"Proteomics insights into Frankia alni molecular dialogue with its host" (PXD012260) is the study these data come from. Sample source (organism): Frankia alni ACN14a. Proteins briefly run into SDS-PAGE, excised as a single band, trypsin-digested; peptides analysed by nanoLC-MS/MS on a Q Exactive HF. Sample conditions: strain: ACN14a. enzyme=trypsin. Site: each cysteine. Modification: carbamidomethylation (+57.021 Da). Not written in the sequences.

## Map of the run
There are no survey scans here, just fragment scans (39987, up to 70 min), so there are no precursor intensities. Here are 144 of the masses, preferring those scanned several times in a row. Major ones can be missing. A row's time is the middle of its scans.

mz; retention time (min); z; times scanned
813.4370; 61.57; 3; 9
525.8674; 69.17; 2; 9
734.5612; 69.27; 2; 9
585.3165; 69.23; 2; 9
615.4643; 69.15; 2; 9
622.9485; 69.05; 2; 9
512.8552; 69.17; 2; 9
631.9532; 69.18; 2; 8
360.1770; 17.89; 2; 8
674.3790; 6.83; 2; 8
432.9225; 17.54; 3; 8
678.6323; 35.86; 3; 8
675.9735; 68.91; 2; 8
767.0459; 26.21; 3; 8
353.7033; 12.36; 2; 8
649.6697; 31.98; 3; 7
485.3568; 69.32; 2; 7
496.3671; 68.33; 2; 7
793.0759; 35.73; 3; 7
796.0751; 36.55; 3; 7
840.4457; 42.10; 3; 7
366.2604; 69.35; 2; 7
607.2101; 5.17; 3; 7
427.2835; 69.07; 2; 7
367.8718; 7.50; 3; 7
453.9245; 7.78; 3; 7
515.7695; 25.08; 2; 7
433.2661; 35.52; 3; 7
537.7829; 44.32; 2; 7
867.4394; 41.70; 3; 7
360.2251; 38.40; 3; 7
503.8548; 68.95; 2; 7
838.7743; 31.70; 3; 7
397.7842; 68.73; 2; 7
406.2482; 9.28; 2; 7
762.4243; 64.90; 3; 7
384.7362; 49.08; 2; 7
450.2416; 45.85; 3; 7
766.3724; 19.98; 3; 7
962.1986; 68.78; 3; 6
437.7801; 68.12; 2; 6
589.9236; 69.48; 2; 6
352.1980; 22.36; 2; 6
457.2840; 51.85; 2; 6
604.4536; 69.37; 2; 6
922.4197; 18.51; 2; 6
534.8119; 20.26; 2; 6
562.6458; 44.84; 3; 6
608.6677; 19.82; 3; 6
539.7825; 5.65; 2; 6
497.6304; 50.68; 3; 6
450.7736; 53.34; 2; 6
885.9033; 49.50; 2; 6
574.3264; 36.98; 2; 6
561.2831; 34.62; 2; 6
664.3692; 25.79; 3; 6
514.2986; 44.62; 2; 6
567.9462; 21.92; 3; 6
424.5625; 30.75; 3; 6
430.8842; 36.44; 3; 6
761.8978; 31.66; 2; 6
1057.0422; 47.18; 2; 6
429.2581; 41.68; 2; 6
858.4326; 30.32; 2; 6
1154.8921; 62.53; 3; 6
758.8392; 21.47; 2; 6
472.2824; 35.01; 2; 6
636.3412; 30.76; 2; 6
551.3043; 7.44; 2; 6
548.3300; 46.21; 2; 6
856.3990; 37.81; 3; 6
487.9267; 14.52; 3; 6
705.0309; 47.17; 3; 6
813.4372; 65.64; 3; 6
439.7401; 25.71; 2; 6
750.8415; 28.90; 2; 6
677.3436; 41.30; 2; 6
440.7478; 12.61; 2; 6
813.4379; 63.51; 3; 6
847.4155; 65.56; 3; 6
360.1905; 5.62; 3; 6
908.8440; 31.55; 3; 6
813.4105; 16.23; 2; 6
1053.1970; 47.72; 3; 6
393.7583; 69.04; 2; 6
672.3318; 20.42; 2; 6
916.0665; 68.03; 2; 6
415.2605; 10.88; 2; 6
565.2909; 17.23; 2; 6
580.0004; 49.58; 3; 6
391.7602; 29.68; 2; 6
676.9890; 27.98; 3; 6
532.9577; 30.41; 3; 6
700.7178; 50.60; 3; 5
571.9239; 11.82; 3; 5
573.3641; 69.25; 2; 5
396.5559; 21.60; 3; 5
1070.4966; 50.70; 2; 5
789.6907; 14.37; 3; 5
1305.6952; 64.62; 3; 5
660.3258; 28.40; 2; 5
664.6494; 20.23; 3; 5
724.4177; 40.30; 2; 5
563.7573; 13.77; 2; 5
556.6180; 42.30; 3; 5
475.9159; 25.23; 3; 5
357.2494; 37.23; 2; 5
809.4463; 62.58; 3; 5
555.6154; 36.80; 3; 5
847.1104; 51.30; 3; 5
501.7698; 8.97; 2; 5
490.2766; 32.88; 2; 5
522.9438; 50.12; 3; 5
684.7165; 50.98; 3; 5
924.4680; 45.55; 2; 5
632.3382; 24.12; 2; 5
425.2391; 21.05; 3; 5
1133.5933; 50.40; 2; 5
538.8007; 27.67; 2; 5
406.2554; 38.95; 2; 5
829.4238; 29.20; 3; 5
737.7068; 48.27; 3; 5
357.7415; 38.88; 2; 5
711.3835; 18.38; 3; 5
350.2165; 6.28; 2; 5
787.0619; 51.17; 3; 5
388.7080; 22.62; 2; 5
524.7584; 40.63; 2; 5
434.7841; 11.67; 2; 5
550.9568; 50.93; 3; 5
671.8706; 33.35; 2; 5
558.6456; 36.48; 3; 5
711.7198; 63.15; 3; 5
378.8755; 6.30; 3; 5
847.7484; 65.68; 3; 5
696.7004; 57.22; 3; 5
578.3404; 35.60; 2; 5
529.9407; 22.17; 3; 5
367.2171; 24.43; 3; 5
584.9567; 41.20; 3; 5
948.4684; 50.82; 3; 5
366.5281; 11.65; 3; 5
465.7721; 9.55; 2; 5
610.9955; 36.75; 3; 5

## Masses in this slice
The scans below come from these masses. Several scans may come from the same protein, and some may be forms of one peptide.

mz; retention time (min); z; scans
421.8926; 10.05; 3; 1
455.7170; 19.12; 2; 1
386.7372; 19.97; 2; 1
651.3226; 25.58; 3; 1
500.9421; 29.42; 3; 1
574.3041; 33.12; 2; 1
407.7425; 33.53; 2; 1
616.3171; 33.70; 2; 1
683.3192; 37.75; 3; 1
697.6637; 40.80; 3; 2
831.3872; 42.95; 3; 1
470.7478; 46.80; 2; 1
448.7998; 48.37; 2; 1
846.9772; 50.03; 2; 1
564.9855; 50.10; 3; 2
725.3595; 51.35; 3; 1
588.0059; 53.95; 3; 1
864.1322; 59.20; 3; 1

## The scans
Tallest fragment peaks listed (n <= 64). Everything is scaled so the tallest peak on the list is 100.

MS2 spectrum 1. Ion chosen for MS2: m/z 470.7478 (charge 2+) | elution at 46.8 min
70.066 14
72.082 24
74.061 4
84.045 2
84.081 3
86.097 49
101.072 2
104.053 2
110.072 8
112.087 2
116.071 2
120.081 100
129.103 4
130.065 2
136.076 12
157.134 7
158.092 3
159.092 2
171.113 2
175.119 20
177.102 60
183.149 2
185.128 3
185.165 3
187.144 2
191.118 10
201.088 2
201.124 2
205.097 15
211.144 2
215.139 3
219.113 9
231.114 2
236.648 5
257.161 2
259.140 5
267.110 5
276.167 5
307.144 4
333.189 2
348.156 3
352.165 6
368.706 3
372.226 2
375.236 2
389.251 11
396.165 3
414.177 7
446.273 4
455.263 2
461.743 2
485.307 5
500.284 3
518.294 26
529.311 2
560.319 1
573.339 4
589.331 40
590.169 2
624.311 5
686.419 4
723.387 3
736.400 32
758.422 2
Proposed sequence: GFFAEITR (prob. 99%)
From: 3-oxoacyl-[acyl-carrier-protein] reductase (FRAAL3528, Q0RJY9)
Identified fragments:
m/z 74.06: immonium T
m/z 84.05: immonium E-H2O
m/z 86.10: immonium L/I
m/z 112.09: immonium R-NH3
m/z 120.08: immonium F
m/z 158.09: y1-NH3
m/z 175.12: y1
m/z 177.10: a2
m/z 187.14: int IT-CO
m/z 191.12: int FA-CO
m/z 201.09: int AE
m/z 205.10: b2
m/z 215.14: int IT
m/z 219.11: int FA
m/z 259.14: y2-NH3
m/z 276.17: y2
m/z 348.16: int FAE
m/z 352.17: b3
m/z 368.71: y6^2
m/z 372.23: y3-NH3
m/z 389.25: y3
m/z 461.74: precursor-H2O^2
m/z 500.28: y4-H2O
m/z 518.29: y4
m/z 589.33: y5
m/z 736.40: y6

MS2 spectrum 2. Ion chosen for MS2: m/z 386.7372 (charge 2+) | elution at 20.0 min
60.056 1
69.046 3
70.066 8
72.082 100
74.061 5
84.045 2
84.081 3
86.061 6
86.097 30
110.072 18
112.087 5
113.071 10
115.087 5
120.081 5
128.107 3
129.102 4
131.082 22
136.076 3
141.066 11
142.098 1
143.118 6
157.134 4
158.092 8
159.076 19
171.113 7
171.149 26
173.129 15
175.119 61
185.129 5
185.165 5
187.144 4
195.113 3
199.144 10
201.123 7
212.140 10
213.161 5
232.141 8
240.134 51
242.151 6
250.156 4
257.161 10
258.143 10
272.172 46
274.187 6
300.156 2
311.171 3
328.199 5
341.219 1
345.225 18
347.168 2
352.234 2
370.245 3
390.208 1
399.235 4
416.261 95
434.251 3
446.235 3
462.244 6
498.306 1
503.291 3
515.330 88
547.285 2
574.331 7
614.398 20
Proposed sequence: GTVVAAVR (prob. 99%)
From: Guanylate kinase (gmk, Q0RF84)
Identified fragments:
m/z 72.08: immonium V
m/z 74.06: immonium T
m/z 112.09: immonium R-NH3
m/z 131.08: a2
m/z 141.07: b2-H2O
m/z 143.12: int VA-CO
m/z 158.09: y1-NH3
m/z 159.08: b2
m/z 171.11: int VA
m/z 171.15: int VV-CO
m/z 173.13: int TV-CO
m/z 175.12: y1
m/z 199.14: int VV
m/z 201.12: int TV
m/z 240.13: b3-H2O
m/z 242.15: int VAA
m/z 257.16: y2-NH3
m/z 258.14: b3
m/z 274.19: y2
m/z 328.20: y3-NH3
m/z 341.22: int VVAA
m/z 345.23: y3
m/z 399.24: y4-NH3
m/z 416.26: y4
m/z 498.31: y5-NH3
m/z 515.33: y5
m/z 614.40: y6

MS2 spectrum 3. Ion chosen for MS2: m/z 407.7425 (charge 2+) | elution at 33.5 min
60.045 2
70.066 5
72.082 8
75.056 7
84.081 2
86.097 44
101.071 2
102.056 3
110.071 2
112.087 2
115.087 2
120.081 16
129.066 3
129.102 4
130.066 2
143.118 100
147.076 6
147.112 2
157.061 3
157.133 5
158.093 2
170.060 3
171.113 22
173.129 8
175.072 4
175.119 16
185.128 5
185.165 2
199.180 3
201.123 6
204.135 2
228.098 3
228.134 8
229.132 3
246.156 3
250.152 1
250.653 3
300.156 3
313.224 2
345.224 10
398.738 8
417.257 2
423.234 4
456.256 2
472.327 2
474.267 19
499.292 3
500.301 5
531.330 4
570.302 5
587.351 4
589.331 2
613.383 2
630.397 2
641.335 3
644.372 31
Proposed sequence: GIGLEVAR (prob. 99%)
From: 3-oxoacyl-[acyl-carrier-protein] reductase (FRAAL3528, Q0RJY9)
Identified fragments:
m/z 72.08: immonium V
m/z 86.10: immonium L/I
m/z 102.06: immonium E
m/z 112.09: immonium R-NH3
m/z 143.12: a2
m/z 158.09: y1-NH3
m/z 171.11: b2
m/z 175.12: y1
m/z 228.13: b3
m/z 229.13: y2-NH3
m/z 246.16: y2
m/z 300.16: int GLE
m/z 345.22: y3
m/z 398.74: precursor-H2O^2
m/z 456.26: y4-H2O
m/z 474.27: y4
m/z 587.35: y5
m/z 644.37: y6

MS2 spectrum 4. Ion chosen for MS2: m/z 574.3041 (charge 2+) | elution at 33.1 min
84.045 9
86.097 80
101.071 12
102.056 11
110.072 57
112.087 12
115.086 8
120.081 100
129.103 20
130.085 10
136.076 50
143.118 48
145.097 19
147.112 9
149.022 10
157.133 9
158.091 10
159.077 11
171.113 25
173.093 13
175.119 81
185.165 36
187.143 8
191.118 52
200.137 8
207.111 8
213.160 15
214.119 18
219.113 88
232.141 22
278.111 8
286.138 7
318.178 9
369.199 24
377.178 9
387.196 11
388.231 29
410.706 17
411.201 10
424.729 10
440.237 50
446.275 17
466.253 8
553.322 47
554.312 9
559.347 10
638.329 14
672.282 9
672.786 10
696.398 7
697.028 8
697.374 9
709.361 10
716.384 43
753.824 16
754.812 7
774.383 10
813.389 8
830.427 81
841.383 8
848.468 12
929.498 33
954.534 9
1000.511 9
Proposed sequence: FAVNYLAGHR (prob. 99%)
From: Uncharacterized protein (FRAAL2890, Q0RLS0)
Identified fragments:
m/z 86.10: immonium L/I
m/z 110.07: immonium H
m/z 112.09: immonium R-NH3
m/z 120.08: immonium F
m/z 136.08: immonium Y
m/z 143.12: int AV-CO
m/z 158.09: y1-NH3
m/z 171.11: int AV
m/z 175.12: y1
m/z 191.12: a2
m/z 214.12: int VN
m/z 219.11: b2
m/z 318.18: b3
m/z 369.20: y3
m/z 440.24: y4
m/z 553.32: y5
m/z 716.38: y6
m/z 830.43: y7
m/z 929.50: y8

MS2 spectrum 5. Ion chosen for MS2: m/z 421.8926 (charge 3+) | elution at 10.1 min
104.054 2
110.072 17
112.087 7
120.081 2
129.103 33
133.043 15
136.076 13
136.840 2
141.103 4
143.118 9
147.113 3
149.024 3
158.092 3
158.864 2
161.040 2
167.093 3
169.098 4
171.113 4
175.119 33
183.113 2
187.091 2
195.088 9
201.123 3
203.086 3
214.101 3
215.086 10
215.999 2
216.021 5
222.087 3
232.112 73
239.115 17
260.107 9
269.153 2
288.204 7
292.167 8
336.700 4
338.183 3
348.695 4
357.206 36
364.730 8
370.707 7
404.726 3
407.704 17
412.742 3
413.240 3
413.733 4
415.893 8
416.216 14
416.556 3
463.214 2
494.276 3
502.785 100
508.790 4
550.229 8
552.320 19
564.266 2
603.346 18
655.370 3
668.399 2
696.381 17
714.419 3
Proposed sequence: CVYKPVRGER (prob. 90%)
From: Phosphatidylinositol 3-and 4-kinase (FRAAL2856, Q0RLV4)
Identified fragments:
m/z 112.09: immonium R-NH3
m/z 133.04: a1
m/z 136.08: immonium Y
m/z 158.09: y1-NH3
m/z 175.12: y1
m/z 232.11: a2
m/z 260.11: b2
m/z 292.17: int YK
m/z 348.70: y6-NH3^2
m/z 357.21: y6^2
m/z 412.74: y7-NH3^2
m/z 413.24: y7-NH3^2 M+1
m/z 415.89: precursor-H2O^3
m/z 416.22: precursor-NH3^3
m/z 494.28: y8-NH3^2
m/z 502.79: y8^2
m/z 552.32: y9^2
m/z 696.38: y6-NH3

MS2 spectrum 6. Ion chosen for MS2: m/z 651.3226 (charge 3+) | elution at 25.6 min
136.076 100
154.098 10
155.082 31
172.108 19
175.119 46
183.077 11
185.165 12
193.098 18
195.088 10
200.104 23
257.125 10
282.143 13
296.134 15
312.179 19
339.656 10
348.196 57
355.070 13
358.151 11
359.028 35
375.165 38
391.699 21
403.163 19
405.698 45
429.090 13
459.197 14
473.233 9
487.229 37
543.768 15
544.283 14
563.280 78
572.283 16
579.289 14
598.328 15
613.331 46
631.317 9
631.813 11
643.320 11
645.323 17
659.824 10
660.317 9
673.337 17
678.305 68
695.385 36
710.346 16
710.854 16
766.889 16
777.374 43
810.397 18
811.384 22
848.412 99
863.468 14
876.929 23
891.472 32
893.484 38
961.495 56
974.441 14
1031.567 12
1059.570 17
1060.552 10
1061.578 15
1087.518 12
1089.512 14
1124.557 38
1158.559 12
Proposed sequence: QAGYLTGHYIAVDGGHHR (prob. 99%)
From: 3-oxoacyl-[acyl-carrier-protein] reductase (FRAAL3528, Q0RJY9)
Identified fragments:
m/z 136.08: immonium Y
m/z 172.11: a2
m/z 175.12: y1
m/z 183.08: b2-NH3
m/z 195.09: int GH
m/z 200.10: b2
m/z 257.13: b3
m/z 282.14: y5^2
m/z 296.13: int TGH
m/z 312.18: y2
m/z 339.66: y6^2
m/z 358.15: int GHY
m/z 403.16: b4-NH3
m/z 405.70: b8-H2O^2
m/z 459.20: int TGHY
m/z 487.23: b9-H2O^2
m/z 543.77: b10-H2O^2
m/z 563.28: y5
m/z 579.29: b11-H2O^2
m/z 631.32: y11^2
m/z 631.81: y11^2 M+1
m/z 645.32: precursor-H2O^3
m/z 659.82: y12^2
m/z 678.31: y6
m/z 710.35: y13^2
m/z 710.85: y13^2 M+1
m/z 766.89: y14^2
m/z 777.37: y7
m/z 848.41: y8
m/z 876.93: y16^2
m/z 961.50: y9
m/z 974.44: b9-NH3
m/z 1087.52: b10-NH3
m/z 1124.56: y10
m/z 1158.56: b11-NH3

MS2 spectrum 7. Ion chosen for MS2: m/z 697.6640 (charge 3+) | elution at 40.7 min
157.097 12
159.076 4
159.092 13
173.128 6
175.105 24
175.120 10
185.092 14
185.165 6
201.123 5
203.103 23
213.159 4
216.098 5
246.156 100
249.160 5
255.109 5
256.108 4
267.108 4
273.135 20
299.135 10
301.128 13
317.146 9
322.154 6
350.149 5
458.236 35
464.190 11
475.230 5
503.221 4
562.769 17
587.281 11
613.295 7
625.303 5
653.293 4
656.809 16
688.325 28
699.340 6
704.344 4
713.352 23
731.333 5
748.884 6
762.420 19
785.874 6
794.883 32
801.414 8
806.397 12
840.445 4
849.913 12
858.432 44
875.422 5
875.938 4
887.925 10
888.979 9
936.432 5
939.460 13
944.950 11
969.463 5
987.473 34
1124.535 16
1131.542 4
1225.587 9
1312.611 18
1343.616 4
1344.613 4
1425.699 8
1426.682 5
Proposed sequence: TTNWYLSTHEGLTEPDAR (prob. 99%)
From: 3-oxoacyl-[acyl-carrier-protein] reductase (FRAAL3528, Q0RJY9)
Identified fragments:
m/z 159.09: immonium W
m/z 173.13: int LS-CO
m/z 175.11: a2
m/z 175.12: y1
m/z 185.09: b2-H2O
m/z 201.12: int LS
m/z 203.10: b2
m/z 216.10: int TN
m/z 246.16: y2
m/z 267.11: int HE
m/z 273.14: int NW-CO
m/z 299.14: b3-H2O
m/z 301.13: int NW
m/z 317.15: b3
m/z 322.15: int WY-CO
m/z 350.15: int WY
m/z 458.24: y4
m/z 464.19: int NWY
m/z 475.23: a4
m/z 503.22: b4
m/z 562.77: y10^2
m/z 587.28: y5
m/z 613.30: y11^2
m/z 656.81: y12^2
m/z 688.33: y6
m/z 704.34: y13-H2O^2
m/z 713.35: y13^2
m/z 785.87: y14-H2O^2
m/z 794.88: y14^2
m/z 801.41: y7
m/z 858.43: y8
m/z 887.93: y15^2
m/z 936.43: y16-NH3^2
m/z 944.95: y16^2
m/z 969.46: y9-H2O
m/z 987.47: y9
m/z 1124.54: y10
m/z 1225.59: y11
m/z 1312.61: y12
m/z 1425.70: y13

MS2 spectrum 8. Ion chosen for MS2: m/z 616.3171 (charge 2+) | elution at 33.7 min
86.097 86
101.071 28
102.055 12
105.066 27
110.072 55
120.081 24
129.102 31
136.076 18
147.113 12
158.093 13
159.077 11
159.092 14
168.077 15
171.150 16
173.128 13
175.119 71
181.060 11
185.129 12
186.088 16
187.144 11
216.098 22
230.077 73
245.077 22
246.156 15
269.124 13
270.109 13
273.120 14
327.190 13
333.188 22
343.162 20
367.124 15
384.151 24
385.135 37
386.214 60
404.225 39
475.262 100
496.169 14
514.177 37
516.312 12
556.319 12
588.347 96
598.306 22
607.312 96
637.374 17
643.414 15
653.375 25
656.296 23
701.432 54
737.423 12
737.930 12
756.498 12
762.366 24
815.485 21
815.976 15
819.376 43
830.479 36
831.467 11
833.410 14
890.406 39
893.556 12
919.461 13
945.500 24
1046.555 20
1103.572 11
Proposed sequence: QGTDELLAASAR (prob. 99%)
From: Uncharacterized protein (FRAAL2890, Q0RLS0)
Identified fragments:
m/z 86.10: immonium L/I
m/z 101.07: a1
m/z 102.06: immonium E
m/z 158.09: a2
m/z 159.08: int GT
m/z 168.08: b2-H2O
m/z 175.12: y1
m/z 185.13: int LA
m/z 186.09: b2
m/z 245.08: int DE
m/z 246.16: y2
m/z 269.12: b3-H2O
m/z 270.11: b3-NH3
m/z 333.19: y3
m/z 384.15: b4-H2O
m/z 385.14: b4-NH3
m/z 386.21: y4-H2O
m/z 404.23: y4
m/z 475.26: y5
m/z 514.18: b5-NH3
m/z 588.35: y6
m/z 607.31: precursor-H2O^2
m/z 701.43: y7
m/z 830.48: y8
m/z 945.50: y9
m/z 1046.56: y10
m/z 1103.57: y11

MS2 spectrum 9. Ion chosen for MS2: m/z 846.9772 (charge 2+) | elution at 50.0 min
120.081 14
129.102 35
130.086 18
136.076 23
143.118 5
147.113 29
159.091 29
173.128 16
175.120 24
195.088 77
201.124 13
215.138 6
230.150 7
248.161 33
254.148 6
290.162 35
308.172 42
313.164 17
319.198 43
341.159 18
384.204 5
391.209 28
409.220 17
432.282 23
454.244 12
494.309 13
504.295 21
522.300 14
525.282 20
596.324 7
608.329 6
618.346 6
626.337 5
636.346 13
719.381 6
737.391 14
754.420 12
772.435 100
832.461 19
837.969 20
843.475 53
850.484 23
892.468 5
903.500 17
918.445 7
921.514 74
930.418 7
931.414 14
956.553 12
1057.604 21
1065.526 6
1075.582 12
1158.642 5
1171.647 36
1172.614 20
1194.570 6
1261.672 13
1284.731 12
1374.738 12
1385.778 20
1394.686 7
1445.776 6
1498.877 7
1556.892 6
Proposed sequence: HGITINTIAPGWIATK (prob. 99%)
From: 3-oxoacyl-[acyl-carrier-protein] reductase (FRAAL3528, Q0RJY9)
Identified fragments:
m/z 129.10: y1-H2O
m/z 130.09: y1-NH3
m/z 147.11: y1
m/z 159.09: immonium W
m/z 195.09: b2
m/z 215.14: int IT
m/z 230.15: y2-H2O
m/z 248.16: y2
m/z 290.16: b3-H2O
m/z 308.17: b3
m/z 319.20: y3
m/z 341.16: int PGW
m/z 391.21: b4-H2O
m/z 409.22: b4
m/z 432.28: y4
m/z 454.24: int PGWI
m/z 494.31: a5
m/z 504.30: b5-H2O
m/z 522.30: b5
m/z 525.28: int PGWIA
m/z 636.35: b6
m/z 719.38: b7-H2O
m/z 737.39: b7
m/z 754.42: y7-H2O
m/z 772.44: y7
m/z 832.46: b8-H2O
m/z 837.97: precursor-H2O^2
m/z 843.48: y8
m/z 850.48: b8
m/z 903.50: b9-H2O
m/z 921.51: b9
m/z 956.55: y9
m/z 1057.60: y10
m/z 1075.58: b11
m/z 1171.65: y11
m/z 1261.67: b12
m/z 1284.73: y12
m/z 1385.78: y13

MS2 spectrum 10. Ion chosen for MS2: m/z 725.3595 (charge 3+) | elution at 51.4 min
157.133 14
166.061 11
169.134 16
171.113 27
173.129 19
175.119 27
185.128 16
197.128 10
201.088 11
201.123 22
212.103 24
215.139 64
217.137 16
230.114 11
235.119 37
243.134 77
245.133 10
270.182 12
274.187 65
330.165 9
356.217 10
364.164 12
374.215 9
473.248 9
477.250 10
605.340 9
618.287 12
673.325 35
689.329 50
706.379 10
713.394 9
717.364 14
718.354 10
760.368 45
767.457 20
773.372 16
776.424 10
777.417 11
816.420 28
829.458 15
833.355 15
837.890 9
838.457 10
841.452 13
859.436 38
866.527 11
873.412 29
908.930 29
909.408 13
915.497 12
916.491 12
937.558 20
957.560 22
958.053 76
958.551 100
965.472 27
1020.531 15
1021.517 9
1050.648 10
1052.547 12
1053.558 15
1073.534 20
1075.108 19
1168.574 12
Proposed sequence: IELAAETEFDHVVVNDDVR selected as M+3 (prob. 99%)
From: Guanylate kinase (gmk, Q0RF84)
Identified fragments:
m/z 175.12: y1
m/z 215.14: a2
m/z 243.13: b2
m/z 274.19: y2
m/z 356.22: b3
m/z 618.29: y5
m/z 718.35: precursor-H2O^3
m/z 816.42: y7
m/z 915.50: y8
m/z 1052.55: y9
m/z 1053.56: y9 M+1

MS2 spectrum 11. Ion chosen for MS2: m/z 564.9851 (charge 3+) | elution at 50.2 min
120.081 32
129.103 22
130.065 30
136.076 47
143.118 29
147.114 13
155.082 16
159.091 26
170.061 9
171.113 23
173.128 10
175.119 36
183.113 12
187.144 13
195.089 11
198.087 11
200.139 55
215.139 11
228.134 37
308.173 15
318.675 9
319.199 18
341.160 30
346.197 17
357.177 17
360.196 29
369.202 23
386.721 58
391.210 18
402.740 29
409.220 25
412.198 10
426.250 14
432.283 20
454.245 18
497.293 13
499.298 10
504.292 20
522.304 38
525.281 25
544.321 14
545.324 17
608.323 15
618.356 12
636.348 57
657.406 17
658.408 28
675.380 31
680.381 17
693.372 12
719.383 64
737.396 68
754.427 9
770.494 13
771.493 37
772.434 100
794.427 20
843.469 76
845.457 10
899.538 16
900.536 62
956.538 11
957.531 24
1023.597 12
The same neutral mass as scan 9, in a different charge state and at about the same time. Shared peaks include that scan's b5, b6, b7, y1, y3, y4, y7 and y8.
Proposed sequence: HGITINTIAPGWIATK (prob. 99%)
From: 3-oxoacyl-[acyl-carrier-protein] reductase (FRAAL3528, Q0RJY9)
Identified fragments:
m/z 129.10: y1-H2O
m/z 143.12: int GI-CO
m/z 147.11: y1
m/z 155.08: int PG
m/z 159.09: immonium W
m/z 171.11: int GI
m/z 187.14: int IT-CO
m/z 195.09: b2
m/z 200.14: int IN-CO
m/z 215.14: int IT
m/z 228.13: int IN
m/z 308.17: b3
m/z 318.68: b6^2
m/z 319.20: y3
m/z 341.16: int PGW
m/z 360.20: b7-H2O^2
m/z 369.20: b7^2
m/z 386.72: y7^2
m/z 391.21: b4-H2O
m/z 409.22: b4
m/z 412.20: int APGW
m/z 432.28: y4
m/z 454.25: int PGWI
m/z 504.29: b5-H2O
m/z 522.30: b5
m/z 525.28: int PGWIA
m/z 618.36: y5
m/z 636.35: b6
m/z 675.38: y6
m/z 719.38: b7-H2O
m/z 737.40: b7
m/z 754.43: y7-H2O
m/z 772.43: y7
m/z 843.47: y8

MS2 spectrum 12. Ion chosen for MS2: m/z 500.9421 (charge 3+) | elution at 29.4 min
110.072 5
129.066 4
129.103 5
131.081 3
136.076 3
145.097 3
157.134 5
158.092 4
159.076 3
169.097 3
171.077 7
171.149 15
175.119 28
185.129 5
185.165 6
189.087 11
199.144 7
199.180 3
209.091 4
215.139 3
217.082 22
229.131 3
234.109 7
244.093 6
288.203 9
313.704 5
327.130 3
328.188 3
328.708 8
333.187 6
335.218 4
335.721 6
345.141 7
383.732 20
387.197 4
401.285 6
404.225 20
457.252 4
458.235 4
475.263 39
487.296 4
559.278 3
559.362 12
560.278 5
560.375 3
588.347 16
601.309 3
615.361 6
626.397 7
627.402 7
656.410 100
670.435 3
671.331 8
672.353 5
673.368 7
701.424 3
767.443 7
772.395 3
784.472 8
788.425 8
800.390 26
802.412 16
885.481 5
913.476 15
Against scan 8, this peptide measures about 269.18 Da heavier. Shared peaks include scan 8's y1, y3, y4, y5, y6 and y7.
Proposed sequence: LRQGTDELLAASAR (prob. 90%)
From: Uncharacterized protein (FRAAL2890, Q0RLS0)
Identified fragments:
m/z 158.09: y1-NH3
m/z 175.12: y1
m/z 229.13: y2-NH3
m/z 333.19: y3
m/z 387.20: y4-NH3
m/z 404.23: y4
m/z 457.25: y5-H2O
m/z 458.24: y5-NH3
m/z 475.26: y5
m/z 588.35: y6
m/z 701.42: y7
m/z 772.40: a7
m/z 800.39: b7
m/z 885.48: a8
m/z 913.48: b8
Further peaks fit a co-eluting peptide: TDQPGTLLR/2 at m/z 500.78, with b2 217.08, y2 288.20, b3 345.14, y3 401.29, y6 656.41, y7 784.47

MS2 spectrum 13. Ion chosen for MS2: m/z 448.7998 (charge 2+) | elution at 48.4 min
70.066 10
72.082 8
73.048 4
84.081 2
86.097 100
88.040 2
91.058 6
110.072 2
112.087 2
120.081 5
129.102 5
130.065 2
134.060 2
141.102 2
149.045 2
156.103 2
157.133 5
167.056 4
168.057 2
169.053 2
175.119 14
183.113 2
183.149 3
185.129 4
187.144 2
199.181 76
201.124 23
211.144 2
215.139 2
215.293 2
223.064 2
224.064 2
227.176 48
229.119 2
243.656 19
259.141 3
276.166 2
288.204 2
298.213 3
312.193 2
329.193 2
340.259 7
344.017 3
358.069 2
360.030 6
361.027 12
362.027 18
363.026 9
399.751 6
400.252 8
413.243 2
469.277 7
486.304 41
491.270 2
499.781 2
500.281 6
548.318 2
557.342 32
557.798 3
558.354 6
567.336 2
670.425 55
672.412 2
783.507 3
Proposed sequence: LLLAPLTR (prob. 99%)
From: Uncharacterized protein (FRAAL2890, Q0RLS0)
Identified fragments:
m/z 70.07: immonium P
m/z 86.10: immonium L/I
m/z 112.09: immonium R-NH3
m/z 157.13: int LA-CO
m/z 175.12: y1
m/z 183.15: int PL-CO
m/z 185.13: int LA
m/z 187.14: int LT-CO
m/z 199.18: a2
m/z 211.14: int PL
m/z 215.14: int LT
m/z 227.18: b2
m/z 243.66: y4^2
m/z 259.14: y2-NH3
m/z 276.17: y2
m/z 298.21: int LLA
m/z 312.19: int PLT
m/z 340.26: b3
m/z 469.28: y4-NH3
m/z 486.30: y4
m/z 557.34: y5
m/z 670.43: y6
m/z 783.51: y7

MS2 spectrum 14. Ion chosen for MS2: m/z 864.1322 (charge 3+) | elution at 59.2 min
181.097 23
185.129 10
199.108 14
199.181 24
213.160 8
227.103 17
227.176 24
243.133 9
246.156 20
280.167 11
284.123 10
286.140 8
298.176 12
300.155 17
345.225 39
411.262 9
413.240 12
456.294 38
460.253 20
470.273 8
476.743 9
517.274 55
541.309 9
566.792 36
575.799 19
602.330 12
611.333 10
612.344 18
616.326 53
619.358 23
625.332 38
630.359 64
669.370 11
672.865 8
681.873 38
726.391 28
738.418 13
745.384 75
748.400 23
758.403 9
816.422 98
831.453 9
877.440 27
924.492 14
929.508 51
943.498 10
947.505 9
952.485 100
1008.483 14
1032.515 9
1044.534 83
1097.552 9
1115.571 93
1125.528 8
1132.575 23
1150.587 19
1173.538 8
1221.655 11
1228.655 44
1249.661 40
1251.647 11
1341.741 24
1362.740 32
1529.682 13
Proposed sequence: ARIEAAGGPEPTVLLADLADLGDVAR (prob. 99%)
From: Uncharacterized protein (FRAAL2890, Q0RLS0)
Identified fragments:
m/z 181.10: int PT-H2O
m/z 185.13: int LA
m/z 199.11: int PT
m/z 199.18: int LL-CO
m/z 213.16: int VL
m/z 227.10: int PE
m/z 227.18: int LL
m/z 243.13: int IE
m/z 246.16: y2
m/z 280.17: int PTV-H2O
m/z 284.12: int GPE
m/z 286.14: int DLG
m/z 298.18: int PTV
m/z 300.16: int LAD
m/z 345.23: y3
m/z 411.26: int PTVL
m/z 413.24: int LLAD
m/z 460.25: y4
m/z 470.27: b4
m/z 476.74: b10^2
m/z 517.27: y5
m/z 541.31: b5
m/z 566.79: b12-H2O^2
m/z 575.80: b12^2
m/z 612.34: b6
m/z 616.33: b13-H2O^2
m/z 625.33: b13^2
m/z 630.36: y6
m/z 669.37: b7
m/z 672.87: b14-H2O^2
m/z 681.87: b14^2
m/z 726.39: b8
m/z 738.42: b15^2
m/z 745.38: y7
m/z 816.42: y8
m/z 831.45: b17^2
m/z 924.49: y18-NH3^2
m/z 929.51: y9
m/z 952.49: b10
m/z 1032.52: b11-NH3
m/z 1044.53: y10
m/z 1097.55: y11-H2O
m/z 1115.57: y11
m/z 1132.58: b12-H2O
m/z 1150.59: b12
m/z 1221.66: a13
m/z 1228.66: y12
m/z 1249.66: b13
m/z 1341.74: y13
m/z 1362.74: b14

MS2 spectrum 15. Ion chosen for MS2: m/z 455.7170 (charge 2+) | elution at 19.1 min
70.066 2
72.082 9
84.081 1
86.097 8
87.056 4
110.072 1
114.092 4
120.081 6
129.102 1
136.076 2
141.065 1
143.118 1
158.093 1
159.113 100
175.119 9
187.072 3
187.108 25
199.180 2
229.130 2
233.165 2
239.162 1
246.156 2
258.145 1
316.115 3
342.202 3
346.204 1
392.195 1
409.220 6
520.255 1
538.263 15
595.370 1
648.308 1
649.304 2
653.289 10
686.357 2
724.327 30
Proposed sequence: SVADEYAR (prob. 99%)
From: 3-oxoacyl-[acyl-carrier-protein] reductase (FRAAL3528, Q0RJY9)
Identified fragments:
m/z 72.08: immonium V
m/z 136.08: immonium Y
m/z 158.09: y1-NH3
m/z 159.11: a2
m/z 175.12: y1
m/z 187.07: int AD
m/z 187.11: b2
m/z 229.13: y2-NH3
m/z 246.16: y2
m/z 258.15: b3
m/z 316.12: int ADE
m/z 392.20: y3-NH3
m/z 409.22: y3
m/z 520.26: y4-H2O
m/z 538.26: y4
m/z 653.29: y5
m/z 724.33: y6

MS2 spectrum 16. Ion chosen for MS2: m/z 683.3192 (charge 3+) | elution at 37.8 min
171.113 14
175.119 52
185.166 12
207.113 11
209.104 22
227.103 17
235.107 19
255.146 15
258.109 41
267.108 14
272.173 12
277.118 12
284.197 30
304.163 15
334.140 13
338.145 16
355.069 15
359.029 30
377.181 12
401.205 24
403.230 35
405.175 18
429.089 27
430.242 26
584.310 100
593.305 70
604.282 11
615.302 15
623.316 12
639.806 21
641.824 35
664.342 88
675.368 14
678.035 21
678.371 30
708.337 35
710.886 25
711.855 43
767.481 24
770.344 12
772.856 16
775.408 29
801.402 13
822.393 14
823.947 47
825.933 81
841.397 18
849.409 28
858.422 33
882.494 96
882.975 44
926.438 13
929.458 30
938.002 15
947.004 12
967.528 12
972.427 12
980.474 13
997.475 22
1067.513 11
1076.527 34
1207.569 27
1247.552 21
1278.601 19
Proposed sequence: AGEFVEHAMFAGHAYGTPR (prob. 99%)
From: Guanylate kinase (gmk, Q0RF84)
Identified fragments:
m/z 175.12: y1
m/z 207.11: y4-NH3^2
m/z 255.15: y2-NH3
m/z 258.11: b3
m/z 272.17: y2
m/z 334.14: int GEF
m/z 338.15: int EHA
m/z 377.18: a4
m/z 401.21: y7^2
m/z 405.18: b4
m/z 430.24: y4
m/z 593.31: y5
m/z 604.28: y11^2
m/z 639.81: y12^2
m/z 664.34: y6
m/z 708.34: y13^2
m/z 770.34: b7
m/z 772.86: y14^2
m/z 801.40: y7
m/z 822.39: y15^2
m/z 858.42: y8
m/z 929.46: y9
m/z 972.43: b9
m/z 1076.53: y10
m/z 1207.57: y11
m/z 1247.55: b12
m/z 1278.60: y12

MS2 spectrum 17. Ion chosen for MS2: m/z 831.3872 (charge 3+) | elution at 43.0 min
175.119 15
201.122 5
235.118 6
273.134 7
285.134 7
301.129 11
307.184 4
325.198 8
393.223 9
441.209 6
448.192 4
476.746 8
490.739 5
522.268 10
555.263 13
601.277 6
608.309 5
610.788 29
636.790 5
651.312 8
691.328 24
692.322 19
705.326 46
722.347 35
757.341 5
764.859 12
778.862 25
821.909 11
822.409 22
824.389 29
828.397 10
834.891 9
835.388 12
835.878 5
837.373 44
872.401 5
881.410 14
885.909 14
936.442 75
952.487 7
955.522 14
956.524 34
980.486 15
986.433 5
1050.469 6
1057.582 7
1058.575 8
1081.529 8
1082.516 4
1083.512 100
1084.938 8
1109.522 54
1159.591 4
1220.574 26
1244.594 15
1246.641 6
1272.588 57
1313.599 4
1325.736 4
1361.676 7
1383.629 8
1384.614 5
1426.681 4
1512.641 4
Proposed sequence: APRPGETDGVEYHFVDAEEFAR (prob. 99%)
From: Guanylate kinase (gmk, Q0RF84)
Identified fragments:
m/z 175.12: y1
m/z 273.13: int YH-CO
m/z 285.13: int HF
m/z 301.13: int YH
m/z 307.18: b3-H2O
m/z 325.20: b3
m/z 393.22: y3
m/z 441.21: b9^2
m/z 490.74: b10^2
m/z 522.27: y4
m/z 555.26: b11^2
m/z 608.31: b6
m/z 610.79: y10^2
m/z 636.79: b12^2
m/z 651.31: y5
m/z 692.32: y11^2
m/z 705.33: b13^2
m/z 722.35: y6
m/z 778.86: b14^2
m/z 824.39: b8
m/z 828.40: b15^2
m/z 834.89: y14^2
m/z 835.39: y14^2 M+1
m/z 837.37: y7
m/z 881.41: b9
m/z 885.91: b16^2
m/z 936.44: y8
m/z 952.49: a10
m/z 980.49: b10
m/z 1050.47: b19^2
m/z 1081.53: a11
m/z 1083.51: y9
m/z 1109.52: b11
m/z 1220.57: y10
m/z 1244.59: a12
m/z 1272.59: b12
m/z 1383.63: y11

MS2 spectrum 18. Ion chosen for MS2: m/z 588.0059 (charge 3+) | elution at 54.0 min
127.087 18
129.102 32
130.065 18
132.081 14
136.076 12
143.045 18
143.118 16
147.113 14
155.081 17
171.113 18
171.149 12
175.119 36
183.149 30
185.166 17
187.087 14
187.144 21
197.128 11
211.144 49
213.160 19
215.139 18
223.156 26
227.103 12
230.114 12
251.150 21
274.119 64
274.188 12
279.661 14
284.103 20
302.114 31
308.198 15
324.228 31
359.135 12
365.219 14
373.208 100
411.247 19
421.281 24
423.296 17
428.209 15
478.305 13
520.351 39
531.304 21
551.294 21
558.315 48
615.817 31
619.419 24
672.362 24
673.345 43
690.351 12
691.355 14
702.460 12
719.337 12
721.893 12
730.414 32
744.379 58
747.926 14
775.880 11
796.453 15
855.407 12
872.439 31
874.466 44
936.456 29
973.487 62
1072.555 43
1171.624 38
Proposed sequence: LGPPLIVVTQADFHVR (prob. 99%)
From: 3-oxoacyl-[acyl-carrier-protein] reductase (FRAAL3528, Q0RJY9)
Identified fragments:
m/z 143.12: a2
m/z 171.11: b2
m/z 175.12: y1
m/z 274.19: y2
m/z 279.66: y4^2
m/z 308.20: int PPL
m/z 324.23: int PLI
m/z 365.22: b4
m/z 411.25: y3
m/z 421.28: int PPLI
m/z 423.30: int PLIV
m/z 428.21: y7-NH3^2
m/z 478.31: b5
m/z 520.35: int PPLIV
m/z 531.30: y14^3
m/z 558.32: y4
m/z 619.42: int PPLIVV
m/z 673.35: y5
m/z 744.38: y6
m/z 747.93: y13^2
m/z 796.45: y14^2
m/z 855.41: y7-NH3
m/z 872.44: y7
m/z 973.49: y8
m/z 1072.56: y9
m/z 1171.62: y10

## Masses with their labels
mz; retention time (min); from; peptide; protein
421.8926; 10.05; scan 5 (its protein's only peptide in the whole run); CVYKPVRGER; Phosphatidylinositol 3-and 4-kinase (Q0RLV4) (rests on one peptide)
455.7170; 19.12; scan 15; SVADEYAR; 3-oxoacyl-[acyl-carrier-protein] reductase (Q0RJY9)
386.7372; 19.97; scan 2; GTVVAAVR; gmk
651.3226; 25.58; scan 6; QAGYLTGHYIAVDGGHHR; 3-oxoacyl-[acyl-carrier-protein] reductase (Q0RJY9)
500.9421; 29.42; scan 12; LRQGTDELLAASAR; Uncharacterized protein (Q0RLS0)
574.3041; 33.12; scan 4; FAVNYLAGHR; Uncharacterized protein (Q0RLS0)
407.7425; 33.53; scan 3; GIGLEVAR; 3-oxoacyl-[acyl-carrier-protein] reductase (Q0RJY9)
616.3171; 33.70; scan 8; QGTDELLAASAR; Uncharacterized protein (Q0RLS0)
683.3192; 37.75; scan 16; AGEFVEHAMFAGHAYGTPR; gmk
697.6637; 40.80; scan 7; TTNWYLSTHEGLTEPDAR; 3-oxoacyl-[acyl-carrier-protein] reductase (Q0RJY9)
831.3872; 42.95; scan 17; APRPGETDGVEYHFVDAEEFAR; gmk
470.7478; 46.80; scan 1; GFFAEITR; 3-oxoacyl-[acyl-carrier-protein] reductase (Q0RJY9)
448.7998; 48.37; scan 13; LLLAPLTR; Uncharacterized protein (Q0RLS0)
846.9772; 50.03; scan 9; HGITINTIAPGWIATK; 3-oxoacyl-[acyl-carrier-protein] reductase (Q0RJY9)
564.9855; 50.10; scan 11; HGITINTIAPGWIATK; 3-oxoacyl-[acyl-carrier-protein] reductase (Q0RJY9)
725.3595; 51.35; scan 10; IELAAETEFDHVVVNDDVR selected as M+3; gmk
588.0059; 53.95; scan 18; LGPPLIVVTQADFHVR; 3-oxoacyl-[acyl-carrier-protein] reductase (Q0RJY9)
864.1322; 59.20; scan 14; ARIEAAGGPEPTVLLADLADLGDVAR; Uncharacterized protein (Q0RLS0)

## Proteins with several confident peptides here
- Scans 1, 3, 6, 7, 9, 11, 15 and 18: 7 peptides of 3-oxoacyl-[acyl-carrier-protein] reductase (FRAAL3528, Q0RJY9). These scans cover residues 10-17, 74-97, 164-205 and 237-254 of its 257 residues.
- Scans 2, 10, 16 and 17: 4 peptides of Guanylate kinase (gmk, Q0RF84). These scans cover residues 15-22, 38-59, 63-81 and 150-168 of its 181 residues.
- Scans 4, 8, 12, 13 and 14: 5 peptides of Uncharacterized protein (FRAAL2890, Q0RLS0). These scans cover residues 45-70, 111-120, 124-131 and 260-273 of its 274 residues.